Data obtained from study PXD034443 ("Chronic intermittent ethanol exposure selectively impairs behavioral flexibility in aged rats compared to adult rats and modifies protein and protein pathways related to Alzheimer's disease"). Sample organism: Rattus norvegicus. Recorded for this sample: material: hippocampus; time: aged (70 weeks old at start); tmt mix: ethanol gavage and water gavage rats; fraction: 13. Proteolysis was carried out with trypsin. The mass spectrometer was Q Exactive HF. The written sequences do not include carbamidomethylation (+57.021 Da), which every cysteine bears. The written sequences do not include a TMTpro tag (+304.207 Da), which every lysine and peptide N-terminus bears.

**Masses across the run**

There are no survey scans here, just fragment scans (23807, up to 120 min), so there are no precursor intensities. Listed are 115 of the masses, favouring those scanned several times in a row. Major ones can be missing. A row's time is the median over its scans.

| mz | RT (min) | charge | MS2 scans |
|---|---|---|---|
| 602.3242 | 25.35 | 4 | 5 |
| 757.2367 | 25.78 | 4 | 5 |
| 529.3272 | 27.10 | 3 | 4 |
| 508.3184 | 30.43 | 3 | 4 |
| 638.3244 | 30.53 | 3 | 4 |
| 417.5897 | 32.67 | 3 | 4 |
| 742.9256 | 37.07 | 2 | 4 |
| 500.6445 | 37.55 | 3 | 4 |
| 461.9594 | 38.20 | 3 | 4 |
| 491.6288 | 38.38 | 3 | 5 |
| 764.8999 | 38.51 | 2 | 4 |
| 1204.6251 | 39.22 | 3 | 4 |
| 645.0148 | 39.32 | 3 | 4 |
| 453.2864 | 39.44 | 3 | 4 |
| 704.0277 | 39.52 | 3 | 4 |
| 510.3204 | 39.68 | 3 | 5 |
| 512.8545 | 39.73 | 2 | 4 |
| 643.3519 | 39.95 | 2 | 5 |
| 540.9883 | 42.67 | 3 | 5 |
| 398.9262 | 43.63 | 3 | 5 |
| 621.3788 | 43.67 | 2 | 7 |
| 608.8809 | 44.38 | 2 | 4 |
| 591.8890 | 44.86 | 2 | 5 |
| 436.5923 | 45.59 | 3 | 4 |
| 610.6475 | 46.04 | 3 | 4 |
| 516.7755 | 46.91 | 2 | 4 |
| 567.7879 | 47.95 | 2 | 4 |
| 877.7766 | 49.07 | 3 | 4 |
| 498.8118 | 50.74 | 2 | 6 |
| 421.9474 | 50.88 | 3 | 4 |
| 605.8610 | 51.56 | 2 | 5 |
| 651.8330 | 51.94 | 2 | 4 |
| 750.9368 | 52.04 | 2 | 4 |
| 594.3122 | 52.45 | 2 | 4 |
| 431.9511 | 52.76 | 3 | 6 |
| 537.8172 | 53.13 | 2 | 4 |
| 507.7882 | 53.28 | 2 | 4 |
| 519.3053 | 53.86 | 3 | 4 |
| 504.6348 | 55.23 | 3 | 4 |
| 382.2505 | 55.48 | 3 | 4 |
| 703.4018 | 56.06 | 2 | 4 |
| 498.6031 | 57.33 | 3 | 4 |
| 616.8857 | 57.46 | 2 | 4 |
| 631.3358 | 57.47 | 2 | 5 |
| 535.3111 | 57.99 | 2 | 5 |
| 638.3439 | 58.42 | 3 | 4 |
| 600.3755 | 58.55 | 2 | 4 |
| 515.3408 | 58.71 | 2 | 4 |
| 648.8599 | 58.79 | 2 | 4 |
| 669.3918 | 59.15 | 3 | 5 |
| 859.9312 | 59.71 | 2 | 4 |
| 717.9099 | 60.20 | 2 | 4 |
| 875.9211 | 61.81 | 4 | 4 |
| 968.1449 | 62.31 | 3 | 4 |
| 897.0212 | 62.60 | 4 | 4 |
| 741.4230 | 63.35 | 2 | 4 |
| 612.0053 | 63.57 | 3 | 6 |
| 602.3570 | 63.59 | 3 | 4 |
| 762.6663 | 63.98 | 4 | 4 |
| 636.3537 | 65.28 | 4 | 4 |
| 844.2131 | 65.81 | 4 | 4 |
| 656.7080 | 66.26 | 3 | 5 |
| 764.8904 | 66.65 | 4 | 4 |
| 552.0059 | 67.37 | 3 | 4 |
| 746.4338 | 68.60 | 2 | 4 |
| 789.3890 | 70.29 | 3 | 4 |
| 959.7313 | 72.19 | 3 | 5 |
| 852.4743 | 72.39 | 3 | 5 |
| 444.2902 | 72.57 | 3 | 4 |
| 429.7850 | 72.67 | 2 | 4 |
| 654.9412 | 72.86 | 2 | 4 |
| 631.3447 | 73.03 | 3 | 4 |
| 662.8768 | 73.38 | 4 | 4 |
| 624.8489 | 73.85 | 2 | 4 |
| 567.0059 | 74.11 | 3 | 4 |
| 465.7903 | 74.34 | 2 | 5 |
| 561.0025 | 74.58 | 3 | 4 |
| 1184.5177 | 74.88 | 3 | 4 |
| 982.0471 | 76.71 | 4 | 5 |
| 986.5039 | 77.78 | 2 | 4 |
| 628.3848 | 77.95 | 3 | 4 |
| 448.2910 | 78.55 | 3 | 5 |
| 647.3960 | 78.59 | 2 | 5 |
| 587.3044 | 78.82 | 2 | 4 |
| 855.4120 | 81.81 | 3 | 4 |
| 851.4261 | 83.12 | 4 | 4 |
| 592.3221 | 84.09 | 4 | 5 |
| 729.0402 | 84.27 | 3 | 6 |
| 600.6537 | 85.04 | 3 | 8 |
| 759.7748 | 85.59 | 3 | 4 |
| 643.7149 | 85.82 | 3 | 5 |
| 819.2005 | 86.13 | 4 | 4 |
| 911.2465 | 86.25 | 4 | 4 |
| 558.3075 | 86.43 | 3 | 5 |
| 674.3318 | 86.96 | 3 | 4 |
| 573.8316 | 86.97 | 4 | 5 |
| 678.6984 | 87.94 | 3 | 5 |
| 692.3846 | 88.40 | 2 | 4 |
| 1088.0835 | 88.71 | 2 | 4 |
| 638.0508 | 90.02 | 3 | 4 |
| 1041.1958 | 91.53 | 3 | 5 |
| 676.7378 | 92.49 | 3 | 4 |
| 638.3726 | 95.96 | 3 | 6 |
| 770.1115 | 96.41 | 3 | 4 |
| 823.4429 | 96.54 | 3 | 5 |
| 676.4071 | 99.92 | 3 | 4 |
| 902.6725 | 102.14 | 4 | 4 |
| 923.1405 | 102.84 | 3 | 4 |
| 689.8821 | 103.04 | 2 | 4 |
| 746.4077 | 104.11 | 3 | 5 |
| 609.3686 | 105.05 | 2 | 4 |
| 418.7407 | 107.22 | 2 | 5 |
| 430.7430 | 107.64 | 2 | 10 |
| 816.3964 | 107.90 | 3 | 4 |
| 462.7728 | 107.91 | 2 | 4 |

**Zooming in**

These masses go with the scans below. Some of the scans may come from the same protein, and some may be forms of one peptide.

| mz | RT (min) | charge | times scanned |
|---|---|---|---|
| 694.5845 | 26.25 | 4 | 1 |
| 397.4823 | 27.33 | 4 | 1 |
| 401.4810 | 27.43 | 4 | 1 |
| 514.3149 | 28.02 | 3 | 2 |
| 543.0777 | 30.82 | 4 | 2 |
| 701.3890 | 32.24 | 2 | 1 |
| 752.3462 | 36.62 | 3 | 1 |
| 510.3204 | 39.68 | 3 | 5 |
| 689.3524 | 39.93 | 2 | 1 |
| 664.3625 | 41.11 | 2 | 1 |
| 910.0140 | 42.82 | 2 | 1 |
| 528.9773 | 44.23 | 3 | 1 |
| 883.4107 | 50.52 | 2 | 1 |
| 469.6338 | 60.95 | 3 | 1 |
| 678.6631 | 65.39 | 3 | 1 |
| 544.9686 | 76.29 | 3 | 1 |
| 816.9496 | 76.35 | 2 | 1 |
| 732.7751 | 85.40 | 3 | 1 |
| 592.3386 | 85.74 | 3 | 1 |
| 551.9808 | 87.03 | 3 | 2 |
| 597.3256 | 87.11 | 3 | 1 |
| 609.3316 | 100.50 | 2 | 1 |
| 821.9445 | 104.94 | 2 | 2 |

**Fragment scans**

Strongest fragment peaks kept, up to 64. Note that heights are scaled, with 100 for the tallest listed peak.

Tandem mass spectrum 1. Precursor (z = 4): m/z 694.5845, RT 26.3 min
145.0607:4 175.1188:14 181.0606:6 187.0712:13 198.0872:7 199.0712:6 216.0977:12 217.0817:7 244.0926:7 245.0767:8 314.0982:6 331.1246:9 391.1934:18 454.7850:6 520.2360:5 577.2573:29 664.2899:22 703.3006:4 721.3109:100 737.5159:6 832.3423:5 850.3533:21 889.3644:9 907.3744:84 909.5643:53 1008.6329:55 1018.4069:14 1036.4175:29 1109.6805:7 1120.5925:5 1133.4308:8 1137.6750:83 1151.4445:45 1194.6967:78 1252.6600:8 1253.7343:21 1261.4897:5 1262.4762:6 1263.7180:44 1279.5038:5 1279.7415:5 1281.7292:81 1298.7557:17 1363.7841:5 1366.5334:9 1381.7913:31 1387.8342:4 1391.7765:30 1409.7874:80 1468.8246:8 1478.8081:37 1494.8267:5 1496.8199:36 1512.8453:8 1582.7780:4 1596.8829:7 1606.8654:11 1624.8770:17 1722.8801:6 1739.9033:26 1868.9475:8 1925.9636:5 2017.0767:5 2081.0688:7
Match: KGDVEGSQSQDEGEGSGESER (99%)
From: Structural maintenance of chromosomes protein 3 (Smc3, P97690)
Peaks accounted for: 721.3109 = y7; 907.3744 = y9; 1137.6750 = b5; 1281.7292 = b7; 1409.7874 = b8; 1194.6967 = b6; 1008.6329 = b4; 909.5643 = b3; 1151.4445 = y11; 1263.7180 = b7-H2O; 1478.8081 = b9-H2O; 1496.8199 = b9; 1381.7913 = a8; 1391.7765 = b8-H2O; 1036.4175 = y10; 577.2573 = y5; 1739.9033 = b11; 664.2899 = y6; 1253.7343 = a7; 850.3533 = y8; 391.1934 = y3; 1624.8770 = b10; 175.1188 = y1; 1018.4069 = y10-H2O; 187.0712 = int. EG; 216.0977 = int. SQ; 1606.8654 = b10-H2O; 331.1246 = int. SQD; 889.3644 = y9-H2O; 1366.5334 = y13; 1133.4308 = y11-H2O; 1868.9475 = b12; 1468.8246 = a9; 245.0767 = int. DE; 1109.6805 = a5; 1596.8829 = a10; 217.0817 = int. ES; 198.0872 = int. SQ-H2O; 244.0926 = int. QD; 199.0712 = int. ES-H2O; 737.5159 = b1; 1262.4762 = y12-NH3; 1722.8801 = b11-NH3; 520.2360 = y4; 1279.5038 = y12; 832.3423 = y8-H2O; 1261.4897 = y12-H2O; 1925.9636 = b13; 703.3006 = y7-H2O; 145.0607 = int. GS

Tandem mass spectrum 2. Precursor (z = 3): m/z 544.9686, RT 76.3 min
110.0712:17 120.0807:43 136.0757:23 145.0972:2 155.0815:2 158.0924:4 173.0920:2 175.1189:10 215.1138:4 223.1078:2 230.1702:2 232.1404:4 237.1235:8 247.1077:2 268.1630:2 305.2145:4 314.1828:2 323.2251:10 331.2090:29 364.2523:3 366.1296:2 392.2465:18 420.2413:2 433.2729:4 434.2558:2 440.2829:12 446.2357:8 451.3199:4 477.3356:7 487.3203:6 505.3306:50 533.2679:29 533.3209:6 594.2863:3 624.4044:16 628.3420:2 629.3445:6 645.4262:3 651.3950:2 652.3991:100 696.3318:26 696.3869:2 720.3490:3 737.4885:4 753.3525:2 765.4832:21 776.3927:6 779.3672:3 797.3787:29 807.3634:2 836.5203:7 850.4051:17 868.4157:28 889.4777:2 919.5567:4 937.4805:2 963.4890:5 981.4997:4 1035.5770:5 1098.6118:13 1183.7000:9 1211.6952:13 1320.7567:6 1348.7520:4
Match: SLFIATYSDVGR (99%)
From: F-box only protein 3 (Fbxo3, D4ABP9)
Peaks accounted for: 652.3991 = b3; 505.3306 = b2; 120.0807 = immonium F; 797.3787 = y7; 533.2679 = y5; 331.2090 = y3; 868.4157 = y8; 696.3318 = y6; 136.0757 = immonium Y; 765.4832 = b4; 392.2465 = b1; 850.4051 = y8-H2O; 624.4044 = a3; 175.1189 = y1; 446.2357 = y4; 477.3356 = a2; 836.5203 = b5; 487.3203 = b2-H2O; 963.4890 = y9-H2O; 919.5567 = b6-H2O; 158.0924 = y1-NH3; 305.2145 = whole tag; 981.4997 = y9; 215.1138 = y2-NH3; 737.4885 = a4; 232.1404 = y2; 779.3672 = y7-H2O; 364.2523 = a1; 366.1296 = int. YSD; 173.0920 = int. AT; 314.1828 = y3-NH3; 155.0815 = int. AT-H2O; 145.0972 = int. AT-CO

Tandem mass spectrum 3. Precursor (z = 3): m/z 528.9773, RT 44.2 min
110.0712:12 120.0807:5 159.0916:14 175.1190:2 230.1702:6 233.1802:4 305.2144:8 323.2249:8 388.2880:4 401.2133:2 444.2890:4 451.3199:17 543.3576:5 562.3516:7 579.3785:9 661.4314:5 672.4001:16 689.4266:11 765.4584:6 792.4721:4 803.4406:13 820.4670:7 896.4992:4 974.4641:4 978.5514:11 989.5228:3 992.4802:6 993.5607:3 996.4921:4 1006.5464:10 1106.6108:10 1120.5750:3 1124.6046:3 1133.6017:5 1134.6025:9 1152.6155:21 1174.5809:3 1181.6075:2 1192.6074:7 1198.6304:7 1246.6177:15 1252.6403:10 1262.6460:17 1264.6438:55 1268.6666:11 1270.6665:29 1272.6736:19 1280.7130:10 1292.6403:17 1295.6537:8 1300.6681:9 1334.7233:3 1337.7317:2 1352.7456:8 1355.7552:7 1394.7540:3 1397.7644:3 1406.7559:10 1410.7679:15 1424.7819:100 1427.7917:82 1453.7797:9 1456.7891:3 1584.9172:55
Match: RVEMWQK (99%)
From: Protein tyrosine phosphatase domain-containing protein 1 (Ptpdc1, A6J6Y8)
Peaks accounted for: 1584.9172 = precursor; 451.3199 = y1; 672.4001 = b3-NH3; 159.0916 = immonium W; 803.4406 = b4-NH3; 978.5514 = a5; 689.4266 = b3; 1106.6108 = a6; 1006.5464 = b5; 579.3785 = y2; 1134.6025 = b6; 305.2144 = whole tag; 562.3516 = y2-NH3; 820.4670 = b4; 765.4584 = y3; 661.4314 = a3; 543.3576 = b2-NH3; 792.4721 = a4; 896.4992 = y4; 989.5228 = b5-NH3; 1124.6046 = y6

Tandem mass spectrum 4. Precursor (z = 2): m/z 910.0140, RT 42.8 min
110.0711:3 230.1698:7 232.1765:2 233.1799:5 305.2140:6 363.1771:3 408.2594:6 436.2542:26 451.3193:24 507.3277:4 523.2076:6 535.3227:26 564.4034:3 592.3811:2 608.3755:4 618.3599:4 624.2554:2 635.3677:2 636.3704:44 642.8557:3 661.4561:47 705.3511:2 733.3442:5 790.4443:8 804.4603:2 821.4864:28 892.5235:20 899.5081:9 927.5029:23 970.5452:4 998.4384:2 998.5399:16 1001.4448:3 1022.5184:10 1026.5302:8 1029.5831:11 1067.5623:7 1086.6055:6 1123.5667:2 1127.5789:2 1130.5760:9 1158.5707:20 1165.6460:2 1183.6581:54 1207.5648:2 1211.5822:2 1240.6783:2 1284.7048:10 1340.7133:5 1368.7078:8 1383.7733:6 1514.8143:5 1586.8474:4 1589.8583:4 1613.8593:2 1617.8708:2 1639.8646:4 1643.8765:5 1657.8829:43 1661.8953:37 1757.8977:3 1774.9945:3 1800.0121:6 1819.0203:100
Match: MVTPGHACPIK (99%)
From: Fructose-bisphosphate aldolase C (Aldoc, P09117)
Peaks accounted for: 1819.0203 = precursor; 1183.6581 = y8; 661.4561 = y3; 636.3704 = b3; 821.4864 = y4; 535.3227 = b2; 436.2542 = b1; 451.3193 = y1; 927.5029 = b6; 892.5235 = y5; 1158.5707 = b8; 998.5399 = b7; 1029.5831 = y6; 1284.7048 = y9; 899.5081 = a6; 1130.5760 = a8; 790.4443 = b5; 1368.7078 = b10; 408.2594 = a1; 305.2140 = whole tag; 1383.7733 = y10; 523.2076 = int. PGHAC; 1086.6055 = y7; 1340.7133 = a10; 507.3277 = a2; 618.3599 = b3-H2O; 608.3755 = a3; 970.5452 = a7; 110.0711 = immonium H; 363.1771 = int. PGHA; 642.8557 = y9²⁺; 564.4034 = y2; 804.4603 = y4-NH3

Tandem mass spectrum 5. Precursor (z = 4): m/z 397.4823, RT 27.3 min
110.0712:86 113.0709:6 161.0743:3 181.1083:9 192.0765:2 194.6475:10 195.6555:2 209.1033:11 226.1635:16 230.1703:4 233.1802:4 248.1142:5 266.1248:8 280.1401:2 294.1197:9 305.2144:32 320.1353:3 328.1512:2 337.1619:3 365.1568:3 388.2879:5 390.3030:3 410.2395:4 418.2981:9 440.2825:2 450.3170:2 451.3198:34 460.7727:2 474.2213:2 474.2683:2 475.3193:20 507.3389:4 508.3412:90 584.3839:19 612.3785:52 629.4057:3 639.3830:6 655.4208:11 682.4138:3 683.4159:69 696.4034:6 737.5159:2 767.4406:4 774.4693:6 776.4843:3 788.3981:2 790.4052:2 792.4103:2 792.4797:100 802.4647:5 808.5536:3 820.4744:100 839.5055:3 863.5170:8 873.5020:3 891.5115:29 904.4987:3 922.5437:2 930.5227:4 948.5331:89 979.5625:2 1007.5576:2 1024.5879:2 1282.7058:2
Match: LGHAHAGMGK (99%)
From: Synapsin-3 (Syn3, O70441)
Peaks accounted for: 792.4797 = a5; 820.4744 = b5; 508.3412 = y2; 948.5331 = b7; 110.0712 = immonium H; 683.4159 = b4; 612.3785 = b3; 451.3198 = y1; 305.2144 = whole tag; 891.5115 = b6; 475.3193 = b2; 584.3839 = a3; 226.1635 = y1²⁺; 209.1033 = int. HA; 655.4208 = a4; 418.2981 = b1; 181.1083 = int. HA-CO; 266.1248 = int. GHA; 863.5170 = a6; 639.3830 = y3; 696.4034 = y4; 802.4647 = b5-H2O; 930.5227 = b7-H2O; 767.4406 = y5; 904.4987 = y6; 873.5020 = b6-H2O; 337.1619 = int. AHAG; 390.3030 = a1; 280.1401 = int. AHA

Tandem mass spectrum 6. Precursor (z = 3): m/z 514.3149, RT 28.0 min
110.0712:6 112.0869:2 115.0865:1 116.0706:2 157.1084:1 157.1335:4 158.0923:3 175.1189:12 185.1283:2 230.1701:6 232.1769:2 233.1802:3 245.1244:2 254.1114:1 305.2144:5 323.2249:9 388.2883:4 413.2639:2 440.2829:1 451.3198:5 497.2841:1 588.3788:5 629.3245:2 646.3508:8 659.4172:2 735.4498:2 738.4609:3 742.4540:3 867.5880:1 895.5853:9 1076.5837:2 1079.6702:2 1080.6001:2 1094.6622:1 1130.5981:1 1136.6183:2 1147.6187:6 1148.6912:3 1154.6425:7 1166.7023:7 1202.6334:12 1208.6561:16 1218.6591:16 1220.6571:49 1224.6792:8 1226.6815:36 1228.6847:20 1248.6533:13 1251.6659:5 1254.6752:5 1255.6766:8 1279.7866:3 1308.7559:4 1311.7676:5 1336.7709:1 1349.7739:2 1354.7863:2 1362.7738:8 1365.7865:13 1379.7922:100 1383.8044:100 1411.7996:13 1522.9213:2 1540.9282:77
Match: GTKPSSLSR (90%)
From: Tyrosine 3-monooxygenase (Th, P04177)
Peaks accounted for: 1540.9282 = precursor; 175.1189 = y1; 895.5853 = b3; 646.3508 = y6; 1166.7023 = b6; 305.2144 = whole tag; 1148.6912 = b6-H2O; 158.0923 = y1-NH3; 1279.7866 = b7; 112.0869 = immonium R-NH3; 629.3245 = y6-NH3; 1079.6702 = b5; 245.1244 = y2-NH3; 157.1084 = y1-H2O; 867.5880 = a3

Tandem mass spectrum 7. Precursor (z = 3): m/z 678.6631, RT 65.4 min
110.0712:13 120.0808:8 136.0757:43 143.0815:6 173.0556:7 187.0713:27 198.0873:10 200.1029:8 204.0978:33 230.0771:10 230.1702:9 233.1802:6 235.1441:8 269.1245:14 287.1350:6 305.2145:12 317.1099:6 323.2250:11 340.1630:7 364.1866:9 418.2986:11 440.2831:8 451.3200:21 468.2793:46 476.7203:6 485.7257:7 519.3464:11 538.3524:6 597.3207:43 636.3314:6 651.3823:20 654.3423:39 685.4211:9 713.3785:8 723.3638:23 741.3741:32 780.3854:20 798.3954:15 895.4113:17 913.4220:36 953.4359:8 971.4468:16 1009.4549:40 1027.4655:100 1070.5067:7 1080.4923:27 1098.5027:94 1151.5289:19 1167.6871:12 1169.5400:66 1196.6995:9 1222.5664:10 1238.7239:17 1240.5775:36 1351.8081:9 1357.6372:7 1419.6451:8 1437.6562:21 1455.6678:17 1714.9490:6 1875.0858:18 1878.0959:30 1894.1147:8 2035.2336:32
Match: YEGSGDGGAAAQSLYVAN (99%)
From: Fructose-bisphosphate aldolase C (Aldoc, P09117)
Peaks accounted for: 1027.4655 = b8; 1098.5027 = b9; 1169.5400 = b10; 468.2793 = b1; 136.0757 = immonium Y; 597.3207 = b2; 1009.4549 = b8-H2O; 654.3423 = b3; 913.4220 = b6; 1240.5775 = b11; 204.0978 = y2; 741.3741 = b4; 187.0713 = y2-NH3; 1080.4923 = b9-H2O; 723.3638 = b4-H2O; 1437.6562 = y16; 780.3854 = b5-H2O; 1151.5289 = b10-H2O; 895.4113 = b6-H2O; 1455.6678 = b13; 798.3954 = b5; 269.1245 = int. AQS-H2O; 305.2145 = whole tag; 230.0771 = int. GDG; 1222.5664 = b11-H2O; 364.1866 = int. SLY; 1419.6451 = y16-H2O; 713.3785 = a4; 440.2831 = a1; 200.1029 = int. AQ; 1070.5067 = a9; 173.0556 = int. GD; 317.1099 = int. GSGD; 143.0815 = int. AA; 287.1350 = int. AQS; 636.3314 = b3-H2O

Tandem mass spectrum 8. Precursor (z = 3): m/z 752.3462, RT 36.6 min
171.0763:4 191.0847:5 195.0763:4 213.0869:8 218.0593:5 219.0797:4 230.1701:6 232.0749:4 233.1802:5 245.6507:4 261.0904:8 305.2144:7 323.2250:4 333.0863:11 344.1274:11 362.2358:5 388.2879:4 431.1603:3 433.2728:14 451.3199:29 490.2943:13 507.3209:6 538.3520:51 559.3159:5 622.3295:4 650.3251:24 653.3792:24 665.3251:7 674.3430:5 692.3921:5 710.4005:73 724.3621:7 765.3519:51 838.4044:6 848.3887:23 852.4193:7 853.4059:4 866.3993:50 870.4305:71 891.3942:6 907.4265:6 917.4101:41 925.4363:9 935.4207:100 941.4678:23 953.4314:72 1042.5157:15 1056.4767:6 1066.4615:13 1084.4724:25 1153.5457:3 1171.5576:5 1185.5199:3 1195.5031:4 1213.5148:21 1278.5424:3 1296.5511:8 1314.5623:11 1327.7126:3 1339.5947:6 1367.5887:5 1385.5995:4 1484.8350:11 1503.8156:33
Match: GAGCDTSMETACGDSK (99%)
From: Teneurin transmembrane protein 4 (Tenm4, A0ABK0LJN5)
Peaks accounted for: 935.4207 = b7-H2O; 710.4005 = y4; 953.4314 = b7; 870.4305 = y5; 538.3520 = y2; 765.3519 = b5; 866.3993 = b6; 451.3199 = y1; 1084.4724 = b8; 653.3792 = y3; 650.3251 = b4; 941.4678 = y6; 848.3887 = b6-H2O; 1213.5148 = b9; 1042.5157 = y7; 433.2728 = b2; 490.2943 = b3; 1066.4615 = b8-H2O; 333.0863 = int. GCD; 1314.5623 = b10; 925.4363 = a7; 1296.5511 = b10-H2O; 261.0904 = int. ME; 305.2144 = whole tag; 852.4193 = y5-H2O; 1056.4767 = a8; 838.4044 = a6; 692.3921 = y4-H2O; 191.0847 = int. SM-CO; 1171.5576 = y8; 362.2358 = b1; 218.0593 = int. GC; 1367.5887 = b11-H2O; 1385.5995 = b11; 219.0797 = int. SM; 853.4059 = y5-NH3; 1195.5031 = b9-H2O; 622.3295 = a4; 232.0749 = int. AC; 1185.5199 = a9; 1153.5457 = y8-H2O

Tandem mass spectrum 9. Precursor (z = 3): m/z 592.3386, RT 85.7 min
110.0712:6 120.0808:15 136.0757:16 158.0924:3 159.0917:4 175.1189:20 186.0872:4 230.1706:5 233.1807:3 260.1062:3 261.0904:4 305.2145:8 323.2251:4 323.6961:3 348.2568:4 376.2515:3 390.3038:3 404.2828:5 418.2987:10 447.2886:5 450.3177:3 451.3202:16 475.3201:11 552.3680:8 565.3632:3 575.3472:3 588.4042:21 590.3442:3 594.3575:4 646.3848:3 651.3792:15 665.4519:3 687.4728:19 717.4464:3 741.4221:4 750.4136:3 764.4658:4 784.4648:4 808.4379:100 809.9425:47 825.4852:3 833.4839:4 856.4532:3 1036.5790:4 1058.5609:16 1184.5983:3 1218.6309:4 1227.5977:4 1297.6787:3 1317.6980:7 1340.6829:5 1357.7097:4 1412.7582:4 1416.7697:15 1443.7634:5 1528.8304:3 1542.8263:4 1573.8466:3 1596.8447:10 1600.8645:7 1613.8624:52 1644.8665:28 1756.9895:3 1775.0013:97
Match: ILGEGSFSTVVLAR and a sodium ion in place of a proton (+21.982 Da), position not fixed by the fragments (90%)
From: 3-phosphoinositide-dependent protein kinase 1 (Pdpk1, O55173)
Peaks accounted for: 1775.0013 = precursor; 588.4042 = b3; 175.1189 = y1; 120.0808 = immonium F; 1416.7697 = b11; 418.2987 = b1; 305.2145 = whole tag; 1317.6980 = b10; 1340.6829 = y13-NH3; 1227.5977 = y12-NH3; 1218.6309 = b9; 1357.7097 = y13; 1036.5790 = y10; 390.3038 = a1; 158.0924 = y1-NH3

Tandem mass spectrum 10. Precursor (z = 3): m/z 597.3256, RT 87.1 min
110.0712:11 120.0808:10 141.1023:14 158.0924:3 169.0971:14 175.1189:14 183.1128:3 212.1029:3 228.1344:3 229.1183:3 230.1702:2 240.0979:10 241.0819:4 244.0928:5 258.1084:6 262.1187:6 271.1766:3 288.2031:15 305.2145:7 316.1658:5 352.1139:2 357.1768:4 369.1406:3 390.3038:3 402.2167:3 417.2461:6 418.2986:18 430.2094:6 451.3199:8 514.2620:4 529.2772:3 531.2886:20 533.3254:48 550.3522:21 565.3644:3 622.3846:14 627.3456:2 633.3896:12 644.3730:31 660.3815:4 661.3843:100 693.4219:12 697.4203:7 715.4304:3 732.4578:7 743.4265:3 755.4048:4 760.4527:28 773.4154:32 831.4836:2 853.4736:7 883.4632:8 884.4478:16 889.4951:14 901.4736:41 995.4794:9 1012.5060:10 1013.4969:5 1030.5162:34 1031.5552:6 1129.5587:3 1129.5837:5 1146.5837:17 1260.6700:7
Match: LDQVEQELNELR (99%)
From: Structural maintenance of chromosomes protein 3 (Smc3, P97690)
Peaks accounted for: 661.3843 = b3; 533.3254 = b2; 901.4736 = y7; 1030.5162 = y8; 773.4154 = y6; 644.3730 = y5; 760.4527 = b4; 531.2886 = y4; 418.2986 = b1; 884.4478 = y7-NH3; 288.2031 = y2; 889.4951 = b5; 175.1189 = y1; 633.3896 = a3; 1012.5060 = y8-H2O; 240.0979 = int. EQ-H2O; 883.4632 = y7-H2O; 305.2145 = whole tag; 732.4578 = a4; 417.2461 = y3; 258.1084 = int. EQ; 244.0928 = int. DQ; 1129.5837 = y9; 1013.4969 = y8-NH3; 755.4048 = y6-H2O; 514.2620 = y4-NH3; 357.1768 = int. QVE; 390.3038 = a1; 229.1183 = int. VE; 743.4265 = b4-NH3; 158.0924 = y1-NH3; 228.1344 = int. QV; 271.1766 = y2-NH3; 627.3456 = y5-NH3

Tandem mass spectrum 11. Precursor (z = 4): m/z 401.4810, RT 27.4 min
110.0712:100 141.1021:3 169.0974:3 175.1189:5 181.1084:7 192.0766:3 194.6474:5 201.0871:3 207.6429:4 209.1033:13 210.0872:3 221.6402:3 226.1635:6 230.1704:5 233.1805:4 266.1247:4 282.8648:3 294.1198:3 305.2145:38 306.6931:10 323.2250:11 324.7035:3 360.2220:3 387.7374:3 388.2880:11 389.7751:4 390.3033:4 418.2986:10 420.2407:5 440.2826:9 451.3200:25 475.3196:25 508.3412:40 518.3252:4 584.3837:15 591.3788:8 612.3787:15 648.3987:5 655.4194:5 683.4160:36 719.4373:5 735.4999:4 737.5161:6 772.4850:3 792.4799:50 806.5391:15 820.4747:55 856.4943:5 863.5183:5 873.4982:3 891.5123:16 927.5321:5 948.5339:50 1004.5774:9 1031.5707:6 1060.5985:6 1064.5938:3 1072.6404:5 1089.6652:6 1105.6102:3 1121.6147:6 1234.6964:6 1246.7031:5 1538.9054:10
Relative to scan 5, this peptide measures about 15.99 Da heavier. Recurring here: scan 5's b3, b4, b5, b6, b7, y1, y1²⁺ and y2.
Match: LGHAHAGM[Oxidation]GK (95%)
From: Synapsin-3 (Syn3, O70441)
Peaks accounted for: 110.0712 = immonium H; 820.4747 = b5; 948.5339 = b7; 792.4799 = a5; 508.3412 = y2; 305.2145 = whole tag; 683.4160 = b4; 451.3200 = y1; 475.3196 = b2; 891.5123 = b6; 584.3837 = a3; 612.3787 = b3; 209.1033 = int. HA; 418.2986 = b1; 306.6931 = b3²⁺; 591.3788 = y3-CH4SO; 181.1084 = int. HA-CO; 1121.6147 = y9-CH4SO; 1031.5707 = b8-CH4SO; 226.1635 = y1²⁺; 863.5183 = a6; 719.4373 = y5-CH4SO; 655.4194 = a4; 927.5321 = y7-CH4SO; 856.4943 = y6-CH4SO; 648.3987 = y4-CH4SO; 266.1247 = int. GHA; 390.3033 = a1; 873.4982 = b6-H2O; 1064.5938 = y8-CH4SO

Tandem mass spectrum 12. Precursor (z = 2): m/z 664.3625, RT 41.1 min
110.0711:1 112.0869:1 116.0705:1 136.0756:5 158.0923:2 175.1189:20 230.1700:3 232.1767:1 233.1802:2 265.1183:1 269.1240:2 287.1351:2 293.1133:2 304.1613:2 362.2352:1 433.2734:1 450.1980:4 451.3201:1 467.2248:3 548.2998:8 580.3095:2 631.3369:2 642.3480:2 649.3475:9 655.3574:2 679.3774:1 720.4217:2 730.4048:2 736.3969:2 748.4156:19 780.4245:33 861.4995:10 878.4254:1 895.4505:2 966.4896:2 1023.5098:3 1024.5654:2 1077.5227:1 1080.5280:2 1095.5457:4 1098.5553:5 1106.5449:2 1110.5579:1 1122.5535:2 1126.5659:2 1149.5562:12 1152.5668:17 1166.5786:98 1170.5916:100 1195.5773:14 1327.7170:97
Match: GADTVIYER (99%)
From: Phospholipid-transporting ATPase (Atp8a1, A6JDA0)
Peaks accounted for: 1327.7170 = precursor; 780.4245 = y6; 175.1189 = y1; 748.4156 = b5; 861.4995 = b6; 649.3475 = b4; 548.2998 = b3; 136.0756 = immonium Y; 450.1980 = y3-NH3; 467.2248 = y3; 287.1351 = y2-NH3; 580.3095 = y4; 1024.5654 = b7; 631.3369 = b4-H2O; 158.0923 = y1-NH3; 895.4505 = y7; 720.4217 = a5; 304.1613 = y2; 655.3574 = precursor-H2O²⁺; 966.4896 = y8; 730.4048 = b5-H2O; 679.3774 = y5; 878.4254 = y7-NH3; 112.0869 = immonium R-NH3; 433.2734 = b2; 362.2352 = b1

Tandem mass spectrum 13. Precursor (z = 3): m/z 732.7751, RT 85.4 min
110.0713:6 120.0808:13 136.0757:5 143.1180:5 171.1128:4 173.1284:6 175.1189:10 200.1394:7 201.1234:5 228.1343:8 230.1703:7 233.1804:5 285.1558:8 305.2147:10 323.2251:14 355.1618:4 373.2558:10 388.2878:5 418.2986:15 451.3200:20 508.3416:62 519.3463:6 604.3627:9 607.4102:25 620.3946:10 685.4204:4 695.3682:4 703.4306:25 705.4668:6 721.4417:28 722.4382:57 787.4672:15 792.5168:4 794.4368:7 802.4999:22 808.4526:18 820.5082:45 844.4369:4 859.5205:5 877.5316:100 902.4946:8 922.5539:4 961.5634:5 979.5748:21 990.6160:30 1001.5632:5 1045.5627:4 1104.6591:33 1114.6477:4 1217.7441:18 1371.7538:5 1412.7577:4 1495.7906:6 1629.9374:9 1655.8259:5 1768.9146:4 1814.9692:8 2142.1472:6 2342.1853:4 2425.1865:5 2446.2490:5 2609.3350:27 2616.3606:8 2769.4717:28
Match: ITTTVGLNIGTVDVGK (99%)
From: ADP-ribosylation factor-related protein 1 (Arfrp1, Q63055)
Peaks accounted for: 877.5316 = b6; 508.3416 = y2; 722.4382 = y4; 820.5082 = b5; 1104.6591 = b8; 990.6160 = b7; 721.4417 = b4; 703.4306 = b4-H2O; 607.4102 = y3; 802.4999 = b5-H2O; 979.5748 = y7; 451.3200 = y1; 1217.7441 = b9; 418.2986 = b1; 305.2147 = whole tag; 620.3946 = b3; 228.1343 = int. LN; 285.1558 = int. GLN; 200.1394 = int. LN-CO; 173.1284 = int. TV-CO; 519.3463 = b2; 961.5634 = y7-H2O; 143.1180 = int. GL-CO; 201.1234 = int. TV; 859.5205 = b6-H2O; 922.5539 = y6; 171.1128 = int. GL; 792.5168 = a5

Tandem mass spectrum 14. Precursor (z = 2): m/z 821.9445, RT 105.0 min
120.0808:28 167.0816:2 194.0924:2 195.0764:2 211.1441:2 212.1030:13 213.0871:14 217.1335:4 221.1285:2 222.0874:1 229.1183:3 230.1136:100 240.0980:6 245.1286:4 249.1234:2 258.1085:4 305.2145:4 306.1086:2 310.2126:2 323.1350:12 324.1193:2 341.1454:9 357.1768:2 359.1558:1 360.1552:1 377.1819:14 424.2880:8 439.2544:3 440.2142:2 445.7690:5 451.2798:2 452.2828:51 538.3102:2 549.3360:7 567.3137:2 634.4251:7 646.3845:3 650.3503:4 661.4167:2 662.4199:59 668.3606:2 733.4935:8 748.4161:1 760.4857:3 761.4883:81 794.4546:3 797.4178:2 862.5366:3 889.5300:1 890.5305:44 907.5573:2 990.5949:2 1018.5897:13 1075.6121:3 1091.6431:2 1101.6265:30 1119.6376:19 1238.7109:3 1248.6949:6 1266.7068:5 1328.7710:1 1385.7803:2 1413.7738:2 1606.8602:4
Match: FPLVEQTFFPN (99%)
From: Synapsin-3 (Syn3, O70441)
Peaks accounted for: 230.1136 = y2; 761.4883 = b4; 662.4199 = b3; 452.2828 = b1; 890.5305 = b5; 1101.6265 = b7-H2O; 120.0808 = immonium F; 1119.6376 = b7; 377.1819 = y3; 213.0871 = y2-NH3; 1018.5897 = b6; 212.1030 = y2-H2O; 341.1454 = int. EQT-H2O; 733.4935 = a4; 424.2880 = a1; 549.3360 = b2; 634.4251 = a3; 240.0980 = int. EQ-H2O; 1248.6949 = b8-H2O; 1266.7068 = b8; 258.1085 = int. EQ; 217.1335 = int. FP-CO; 305.2145 = whole tag; 245.1286 = int. FP; 229.1183 = int. VE; 1238.7109 = a8; 439.2544 = int. PLVE; 862.5366 = a5; 567.3137 = int. PLVEQ; 221.1285 = int. TF-CO; 990.5949 = a6; 211.1441 = int. PL; 1385.7803 = a9; 1091.6431 = a7; 310.2126 = int. PLV; 668.3606 = int. PLVEQT; 249.1234 = int. TF; 357.1768 = int. VEQ; 1413.7738 = b9; 360.1552 = y3-NH3; 359.1558 = int. EQT

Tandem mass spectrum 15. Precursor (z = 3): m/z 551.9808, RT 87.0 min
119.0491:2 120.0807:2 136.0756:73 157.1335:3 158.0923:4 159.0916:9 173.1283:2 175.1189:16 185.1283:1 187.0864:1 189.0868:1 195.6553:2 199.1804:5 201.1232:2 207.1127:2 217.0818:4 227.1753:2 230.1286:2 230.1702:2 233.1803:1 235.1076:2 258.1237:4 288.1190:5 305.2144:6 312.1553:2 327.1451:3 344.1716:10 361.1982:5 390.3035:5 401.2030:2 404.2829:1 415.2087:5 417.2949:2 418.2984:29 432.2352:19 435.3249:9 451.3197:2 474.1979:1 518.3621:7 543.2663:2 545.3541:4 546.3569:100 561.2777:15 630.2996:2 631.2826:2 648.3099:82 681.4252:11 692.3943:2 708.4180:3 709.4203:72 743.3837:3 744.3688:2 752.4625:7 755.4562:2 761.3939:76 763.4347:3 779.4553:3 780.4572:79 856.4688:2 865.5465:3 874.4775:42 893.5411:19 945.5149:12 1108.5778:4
Match: LQYAIISEAWR (99%)
From: Lambda-crystallin homolog (Cryl1, Q811X6)
Peaks accounted for: 546.3569 = b2; 648.3099 = y5; 780.4572 = b4; 761.3939 = y6; 136.0756 = immonium Y; 709.4203 = b3; 874.4775 = y7; 418.2984 = b1; 893.5411 = b5; 432.2352 = y3; 175.1189 = y1; 561.2777 = y4; 945.5149 = y8; 681.4252 = a3; 344.1716 = y2-NH3; 159.0916 = immonium W; 752.4625 = a4; 518.3621 = a2; 305.2144 = whole tag; 390.3035 = a1; 361.1982 = y2; 199.1804 = int. II-CO; 415.2087 = y3-NH3; 288.1190 = int. SEA; 1108.5778 = y9; 258.1237 = int. AW; 158.0923 = y1-NH3; 217.0818 = int. SE; 743.3837 = y6-H2O; 157.1335 = int. AI-CO; 865.5465 = a5; 763.4347 = b4-NH3; 201.1232 = int. IS; 631.2826 = y5-NH3; 692.3943 = b3-NH3; 630.2996 = y5-H2O; 401.2030 = int. ISEA; 207.1127 = int. YA-CO; 235.1076 = int. YA; 856.4688 = y7-H2O; 744.3688 = y6-NH3; 173.1283 = int. IS-CO; 230.1286 = int. AW-CO; 543.2663 = y4-H2O; 227.1753 = int. II; 474.1979 = int. SEAW; 185.1283 = int. AI; 189.0868 = int. SE-CO

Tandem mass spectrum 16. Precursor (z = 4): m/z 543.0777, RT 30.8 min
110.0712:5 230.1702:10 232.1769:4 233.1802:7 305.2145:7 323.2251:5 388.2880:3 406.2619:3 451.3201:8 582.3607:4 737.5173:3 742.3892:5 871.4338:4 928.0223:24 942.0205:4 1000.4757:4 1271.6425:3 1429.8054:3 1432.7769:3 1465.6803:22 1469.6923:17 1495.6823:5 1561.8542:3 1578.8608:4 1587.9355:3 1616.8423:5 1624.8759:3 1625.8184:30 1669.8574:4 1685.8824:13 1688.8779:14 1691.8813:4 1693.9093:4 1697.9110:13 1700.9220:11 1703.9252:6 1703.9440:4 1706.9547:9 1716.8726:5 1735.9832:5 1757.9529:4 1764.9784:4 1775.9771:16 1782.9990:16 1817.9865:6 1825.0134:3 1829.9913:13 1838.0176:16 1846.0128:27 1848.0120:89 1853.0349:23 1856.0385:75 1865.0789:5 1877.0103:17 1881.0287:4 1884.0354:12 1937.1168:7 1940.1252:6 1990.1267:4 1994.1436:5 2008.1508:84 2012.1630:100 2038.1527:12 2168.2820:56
Match: KKEECMK (90%)
From: Structural maintenance of chromosomes protein 3 (Smc3, P97690)
Peaks accounted for: 451.3201 = y1; 305.2145 = whole tag; 742.3892 = y3; 582.3607 = y2; 871.4338 = y4; 1000.4757 = y5; 1432.7769 = y6; 1587.9355 = b5; 737.5173 = b1

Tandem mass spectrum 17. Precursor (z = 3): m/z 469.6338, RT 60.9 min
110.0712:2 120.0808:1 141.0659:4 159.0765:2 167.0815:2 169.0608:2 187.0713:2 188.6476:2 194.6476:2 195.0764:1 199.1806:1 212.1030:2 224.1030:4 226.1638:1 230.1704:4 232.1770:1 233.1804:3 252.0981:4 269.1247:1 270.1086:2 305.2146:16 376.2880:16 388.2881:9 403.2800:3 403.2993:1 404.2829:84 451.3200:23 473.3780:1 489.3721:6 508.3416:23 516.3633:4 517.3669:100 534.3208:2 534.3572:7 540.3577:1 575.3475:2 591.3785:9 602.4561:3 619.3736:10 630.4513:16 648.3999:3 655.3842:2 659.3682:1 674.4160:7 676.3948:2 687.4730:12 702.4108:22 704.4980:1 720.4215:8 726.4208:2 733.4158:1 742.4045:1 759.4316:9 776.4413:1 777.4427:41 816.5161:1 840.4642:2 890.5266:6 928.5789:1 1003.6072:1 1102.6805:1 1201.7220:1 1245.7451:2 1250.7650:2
Match: VLLGET[Dehydrated]GK (45%) / VLIGET[Dehydrated]GK (45%)
The sequence fits with Ile and with Leu.
From: Small ribosomal subunit protein uS17 (Rps11, P62282)
Peaks accounted for, assuming the first: 517.3669 = b2; 404.2829 = b1; 777.4427 = y5; 451.3200 = y1; 508.3416 = y2; 702.4108 = y4-H2O; 305.2146 = whole tag; 376.2880 = a1; 630.4513 = b3; 687.4730 = b4; 759.4316 = y5-H2O; 591.3785 = y3; 720.4215 = y4; 489.3721 = a2; 890.5266 = y6; 141.0659 = int. T[Dehydrated]G; 252.0981 = int. GET[Dehydrated]-H2O; 602.4561 = a3; 169.0608 = int. GE-H2O; 270.1086 = int. GET[Dehydrated]; 187.0713 = int. GE; 159.0765 = int. GE-CO; 816.5161 = b5; 1003.6072 = y7; 226.1638 = y1²⁺

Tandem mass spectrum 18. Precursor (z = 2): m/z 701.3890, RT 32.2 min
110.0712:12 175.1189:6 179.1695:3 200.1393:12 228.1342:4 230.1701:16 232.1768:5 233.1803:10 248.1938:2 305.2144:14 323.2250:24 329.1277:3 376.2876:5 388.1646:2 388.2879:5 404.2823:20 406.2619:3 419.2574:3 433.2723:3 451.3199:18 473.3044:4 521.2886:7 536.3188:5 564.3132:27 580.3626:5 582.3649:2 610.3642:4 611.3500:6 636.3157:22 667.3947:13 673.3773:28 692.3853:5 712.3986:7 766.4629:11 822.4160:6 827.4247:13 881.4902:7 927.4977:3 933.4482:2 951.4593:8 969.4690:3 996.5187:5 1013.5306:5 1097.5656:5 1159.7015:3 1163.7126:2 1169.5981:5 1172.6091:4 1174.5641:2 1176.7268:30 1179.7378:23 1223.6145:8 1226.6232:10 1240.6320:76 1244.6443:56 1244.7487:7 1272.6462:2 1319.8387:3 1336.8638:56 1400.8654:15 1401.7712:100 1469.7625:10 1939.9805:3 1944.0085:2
Match: TDDVSEK (90%)
From: Phospholipid-transporting ATPase (Atp8a1, A6JDA0)
Peaks accounted for: 1401.7712 = precursor; 636.3157 = b3; 451.3199 = y1; 305.2144 = whole tag; 667.3947 = y3; 766.4629 = y4; 951.4593 = b6; 521.2886 = b2; 881.4902 = y5; 822.4160 = b5; 996.5187 = y6; 580.3626 = y2; 692.3853 = precursor-H2O²⁺; 406.2619 = b1; 933.4482 = b6-H2O

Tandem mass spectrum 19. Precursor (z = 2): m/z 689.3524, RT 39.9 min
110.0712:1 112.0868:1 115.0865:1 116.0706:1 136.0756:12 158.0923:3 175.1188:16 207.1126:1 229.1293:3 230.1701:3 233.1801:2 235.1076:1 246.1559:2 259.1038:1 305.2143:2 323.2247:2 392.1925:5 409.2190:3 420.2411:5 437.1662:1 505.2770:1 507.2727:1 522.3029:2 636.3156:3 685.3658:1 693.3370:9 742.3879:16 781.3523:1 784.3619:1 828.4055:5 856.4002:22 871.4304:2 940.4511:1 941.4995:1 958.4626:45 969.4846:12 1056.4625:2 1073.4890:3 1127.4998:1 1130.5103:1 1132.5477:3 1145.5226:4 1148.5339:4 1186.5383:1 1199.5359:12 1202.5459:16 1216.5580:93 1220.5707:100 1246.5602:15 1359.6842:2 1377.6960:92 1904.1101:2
Match: DSEGYIYAR (99%)
From: Aminoacylase-1A (Acy1a, Q6AYS7)
Peaks accounted for: 1377.6960 = precursor; 958.4626 = y8; 856.4002 = b5; 175.1188 = y1; 742.3879 = y6; 136.0756 = immonium Y; 969.4846 = b6; 693.3370 = b4; 828.4055 = a5; 420.2411 = b1; 392.1925 = y3-NH3; 1132.5477 = b7; 636.3156 = b3; 158.0923 = y1-NH3; 229.1293 = y2-NH3; 409.2190 = y3; 871.4304 = y7; 246.1559 = y2; 305.2143 = whole tag; 522.3029 = y4; 112.0868 = immonium R-NH3; 437.1662 = int. SEGY; 685.3658 = y5; 940.4511 = y8-H2O; 507.2727 = b2; 505.2770 = y4-NH3

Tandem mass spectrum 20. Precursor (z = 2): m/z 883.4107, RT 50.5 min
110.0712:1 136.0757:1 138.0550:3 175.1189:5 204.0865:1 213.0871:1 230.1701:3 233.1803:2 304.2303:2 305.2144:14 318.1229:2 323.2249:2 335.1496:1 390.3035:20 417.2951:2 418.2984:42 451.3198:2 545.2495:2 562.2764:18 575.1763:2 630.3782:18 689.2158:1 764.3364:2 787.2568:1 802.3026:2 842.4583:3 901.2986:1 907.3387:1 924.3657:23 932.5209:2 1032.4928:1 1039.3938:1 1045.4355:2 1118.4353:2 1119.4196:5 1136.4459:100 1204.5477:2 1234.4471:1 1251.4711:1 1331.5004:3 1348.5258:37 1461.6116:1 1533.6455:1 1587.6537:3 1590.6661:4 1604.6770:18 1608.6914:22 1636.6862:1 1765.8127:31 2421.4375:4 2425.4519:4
Match: IPDPDCSDNICR (99%)
From: Pleckstrin homology and RhoGEF domain containing G1 (Plekhg1, A0ABK0LJM1)
Peaks accounted for: 1136.4459 = y9; 418.2984 = b1; 1348.5258 = y11; 1765.8127 = precursor; 924.3657 = y7; 390.3035 = a1; 562.2764 = y4; 630.3782 = b3; 305.2144 = whole tag; 175.1189 = y1; 1119.4196 = y9-NH3; 842.4583 = b5; 1331.5004 = y11-NH3; 318.1229 = y2-NH3; 1118.4353 = y9-H2O; 764.3364 = y6; 575.1763 = int. PDCSD; 545.2495 = y4-NH3; 1204.5477 = b8; 1039.3938 = y8; 1251.4711 = y10; 335.1496 = y2; 907.3387 = y7-NH3; 689.2158 = int. PDCSDN; 213.0871 = int. PD; 1234.4471 = y10-NH3

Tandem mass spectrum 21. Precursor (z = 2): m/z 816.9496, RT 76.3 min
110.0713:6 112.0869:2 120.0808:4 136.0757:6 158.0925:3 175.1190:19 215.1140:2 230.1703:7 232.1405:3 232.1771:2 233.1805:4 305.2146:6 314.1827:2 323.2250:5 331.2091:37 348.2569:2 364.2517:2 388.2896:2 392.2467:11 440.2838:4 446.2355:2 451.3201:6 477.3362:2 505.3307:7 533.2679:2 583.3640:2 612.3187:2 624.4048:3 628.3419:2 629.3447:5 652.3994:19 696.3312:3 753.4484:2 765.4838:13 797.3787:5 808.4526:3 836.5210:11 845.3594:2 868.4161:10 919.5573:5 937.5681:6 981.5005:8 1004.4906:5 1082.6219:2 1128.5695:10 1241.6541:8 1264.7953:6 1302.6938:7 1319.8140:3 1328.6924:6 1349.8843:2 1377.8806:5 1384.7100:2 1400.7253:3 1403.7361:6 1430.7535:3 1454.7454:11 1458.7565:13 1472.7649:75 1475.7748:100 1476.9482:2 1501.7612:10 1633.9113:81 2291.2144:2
The same neutral mass as scan 2, in a different charge state and at about the same time. The peaks in common include that scan's y2, y3, y4, y5, y6, y7, y8 and y9.
Match: SLFIATYSDVGR (99%)
From: F-box only protein 3 (Fbxo3, D4ABP9)
Peaks accounted for: 331.2091 = y3; 175.1190 = y1; 652.3994 = b3; 765.4838 = b4; 836.5210 = b5; 392.2467 = b1; 1128.5695 = y10; 868.4161 = y8; 1241.6541 = y11; 981.5005 = y9; 505.3307 = b2; 1302.6938 = b9; 136.0757 = immonium Y; 305.2146 = whole tag; 937.5681 = b6; 919.5573 = b6-H2O; 797.3787 = y7; 120.0808 = immonium F; 158.0925 = y1-NH3; 696.3312 = y6; 624.4048 = a3; 232.1405 = y2; 215.1140 = y2-NH3; 112.0869 = immonium R-NH3; 477.3362 = a2; 1082.6219 = b7-H2O; 314.1827 = y3-NH3; 364.2517 = a1; 612.3187 = y11-H2O²⁺; 533.2679 = y5; 446.2355 = y4

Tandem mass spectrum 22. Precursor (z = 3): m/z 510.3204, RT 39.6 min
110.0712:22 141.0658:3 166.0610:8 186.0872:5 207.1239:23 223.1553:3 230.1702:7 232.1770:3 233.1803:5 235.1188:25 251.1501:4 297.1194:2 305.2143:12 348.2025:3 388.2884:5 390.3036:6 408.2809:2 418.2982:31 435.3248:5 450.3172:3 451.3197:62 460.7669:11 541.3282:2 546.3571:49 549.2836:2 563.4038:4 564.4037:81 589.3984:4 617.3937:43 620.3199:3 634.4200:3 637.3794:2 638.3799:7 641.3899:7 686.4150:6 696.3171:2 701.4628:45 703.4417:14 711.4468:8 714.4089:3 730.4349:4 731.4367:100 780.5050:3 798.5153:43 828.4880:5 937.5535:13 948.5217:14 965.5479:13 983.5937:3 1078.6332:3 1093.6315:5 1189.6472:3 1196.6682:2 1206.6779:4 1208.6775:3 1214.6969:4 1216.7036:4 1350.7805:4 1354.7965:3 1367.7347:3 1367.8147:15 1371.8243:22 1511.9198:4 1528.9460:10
Match: LQANPHLK (99%)
From: Aminoacylase-1A (Acy1a, Q6AYS7)
Peaks accounted for: 731.4367 = b4; 564.4037 = y2; 451.3197 = y1; 546.3571 = b2; 701.4628 = y3; 617.3937 = b3; 798.5153 = y4; 418.2982 = b1; 235.1188 = int. PH; 207.1239 = int. PH-CO; 110.0712 = immonium H; 948.5217 = b6-NH3; 703.4417 = a4; 937.5535 = a6; 965.5479 = b6; 305.2143 = whole tag; 1528.9460 = precursor; 390.3036 = a1; 828.4880 = b5; 186.0872 = int. AN; 589.3984 = a3; 251.1501 = int. HL; 714.4089 = b4-NH3; 780.5050 = y4-H2O; 983.5937 = y6; 1078.6332 = b7; 223.1553 = int. HL-CO; 348.2025 = int. PHL

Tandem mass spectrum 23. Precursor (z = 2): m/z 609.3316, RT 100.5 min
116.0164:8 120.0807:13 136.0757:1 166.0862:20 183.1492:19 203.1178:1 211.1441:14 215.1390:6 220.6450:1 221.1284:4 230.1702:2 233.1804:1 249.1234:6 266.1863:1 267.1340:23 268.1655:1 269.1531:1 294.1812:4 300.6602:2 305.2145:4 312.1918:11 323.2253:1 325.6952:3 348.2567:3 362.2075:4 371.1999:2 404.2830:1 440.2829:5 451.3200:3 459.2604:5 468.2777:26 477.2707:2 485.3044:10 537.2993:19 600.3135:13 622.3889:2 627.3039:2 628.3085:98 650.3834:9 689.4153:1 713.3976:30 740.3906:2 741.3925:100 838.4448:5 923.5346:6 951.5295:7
Match: YCLPLTF (99%)
From: F-box only protein 3 (Fbxo3, D4ABP9)
Peaks accounted for: 741.3925 = b3; 628.3085 = b2; 713.3976 = a3; 468.2777 = b1; 267.1340 = y2; 166.0862 = y1; 183.1492 = int. LP-CO; 211.1441 = int. LP; 120.0807 = immonium F; 600.3135 = a2; 312.1918 = int. PLT; 951.5295 = b5; 215.1390 = int. LT; 249.1234 = y2-H2O; 923.5346 = a5; 440.2829 = a1; 459.2604 = y4-H2O; 838.4448 = b4; 294.1812 = int. PLT-H2O; 362.2075 = y3-H2O; 305.2145 = whole tag; 477.2707 = y4; 136.0757 = immonium Y

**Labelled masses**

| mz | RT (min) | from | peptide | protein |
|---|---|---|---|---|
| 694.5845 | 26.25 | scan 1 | KGDVEGSQSQDEGEGSGESER | Smc3 |
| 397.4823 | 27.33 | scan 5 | LGHAHAGMGK | Syn3 |
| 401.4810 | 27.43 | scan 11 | LGHAHAGM[Oxidation]GK | Syn3 |
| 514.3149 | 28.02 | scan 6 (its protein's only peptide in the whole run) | GTKPSSLSR | Th (rests on one peptide) |
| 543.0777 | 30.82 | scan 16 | KKEECMK | Smc3 |
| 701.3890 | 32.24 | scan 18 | TDDVSEK | Atp8a1 |
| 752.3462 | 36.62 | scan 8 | GAGCDTSMETACGDSK | Tenm4 |
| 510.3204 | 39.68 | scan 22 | LQANPHLK | Acy1a |
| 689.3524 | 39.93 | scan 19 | DSEGYIYAR | Acy1a |
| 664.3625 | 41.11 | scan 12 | GADTVIYER | Atp8a1 |
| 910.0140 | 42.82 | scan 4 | MVTPGHACPIK | Aldoc |
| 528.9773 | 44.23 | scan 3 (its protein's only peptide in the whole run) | RVEMWQK | Ptpdc1 (rests on one peptide) |
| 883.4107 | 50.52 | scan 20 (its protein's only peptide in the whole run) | IPDPDCSDNICR | Plekhg1 (rests on one peptide) |
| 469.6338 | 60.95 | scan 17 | VLLGET[Dehydrated]GK (I or L uncertain) | Rps11 |
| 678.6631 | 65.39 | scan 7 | YEGSGDGGAAAQSLYVAN | Aldoc |
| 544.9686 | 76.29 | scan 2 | SLFIATYSDVGR | Fbxo3 |
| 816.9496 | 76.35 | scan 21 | SLFIATYSDVGR | Fbxo3 |
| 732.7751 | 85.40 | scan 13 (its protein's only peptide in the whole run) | ITTTVGLNIGTVDVGK | Arfrp1 (rests on one peptide) |
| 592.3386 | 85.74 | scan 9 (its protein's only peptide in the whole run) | ILGEGSFSTVVLAR with a sodium ion in place of a proton (+21.982 Da); the site is not settled | Pdpk1 (rests on one peptide) |
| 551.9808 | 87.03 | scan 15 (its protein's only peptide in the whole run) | LQYAIISEAWR | Cryl1 (rests on one peptide) |
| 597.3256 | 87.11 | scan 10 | LDQVEQELNELR | Smc3 |
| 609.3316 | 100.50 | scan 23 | YCLPLTF | Fbxo3 |
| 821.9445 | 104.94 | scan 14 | FPLVEQTFFPN | Syn3 |

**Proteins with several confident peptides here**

- Scans 1, 10 and 16: 3 peptides of Structural maintenance of chromosomes protein 3 (Smc3, P97690). These scans cover residues 840-851, 935-941 and 1059-1079 of its 1191 residues.
- Scans 2, 21 and 23: 2 peptides of F-box only protein 3 (Fbxo3, D4ABP9). These scans cover residues 77-88 and 192-198 of its 480 residues.
- Scans 4 and 7: 2 peptides of Fructose-bisphosphate aldolase C (Aldoc, P09117). These scans cover residues 233-243 and 343-360 of its 363 residues.
- Scans 5, 11 and 14: 2 peptides of Synapsin-3 (Syn3, O70441). These scans cover residues 222-232 and 248-257 of its 579 residues.
- Scans 12 and 18: 2 peptides of Phospholipid-transporting ATPase (Atp8a1, A6JDA0). These scans cover residues 21-27 and 558-566 of its 1088 residues.
- Scans 19 and 22: 2 peptides of Aminoacylase-1A (Acy1a, Q6AYS7). These scans cover residues 101-109 and 237-244 of its 408 residues.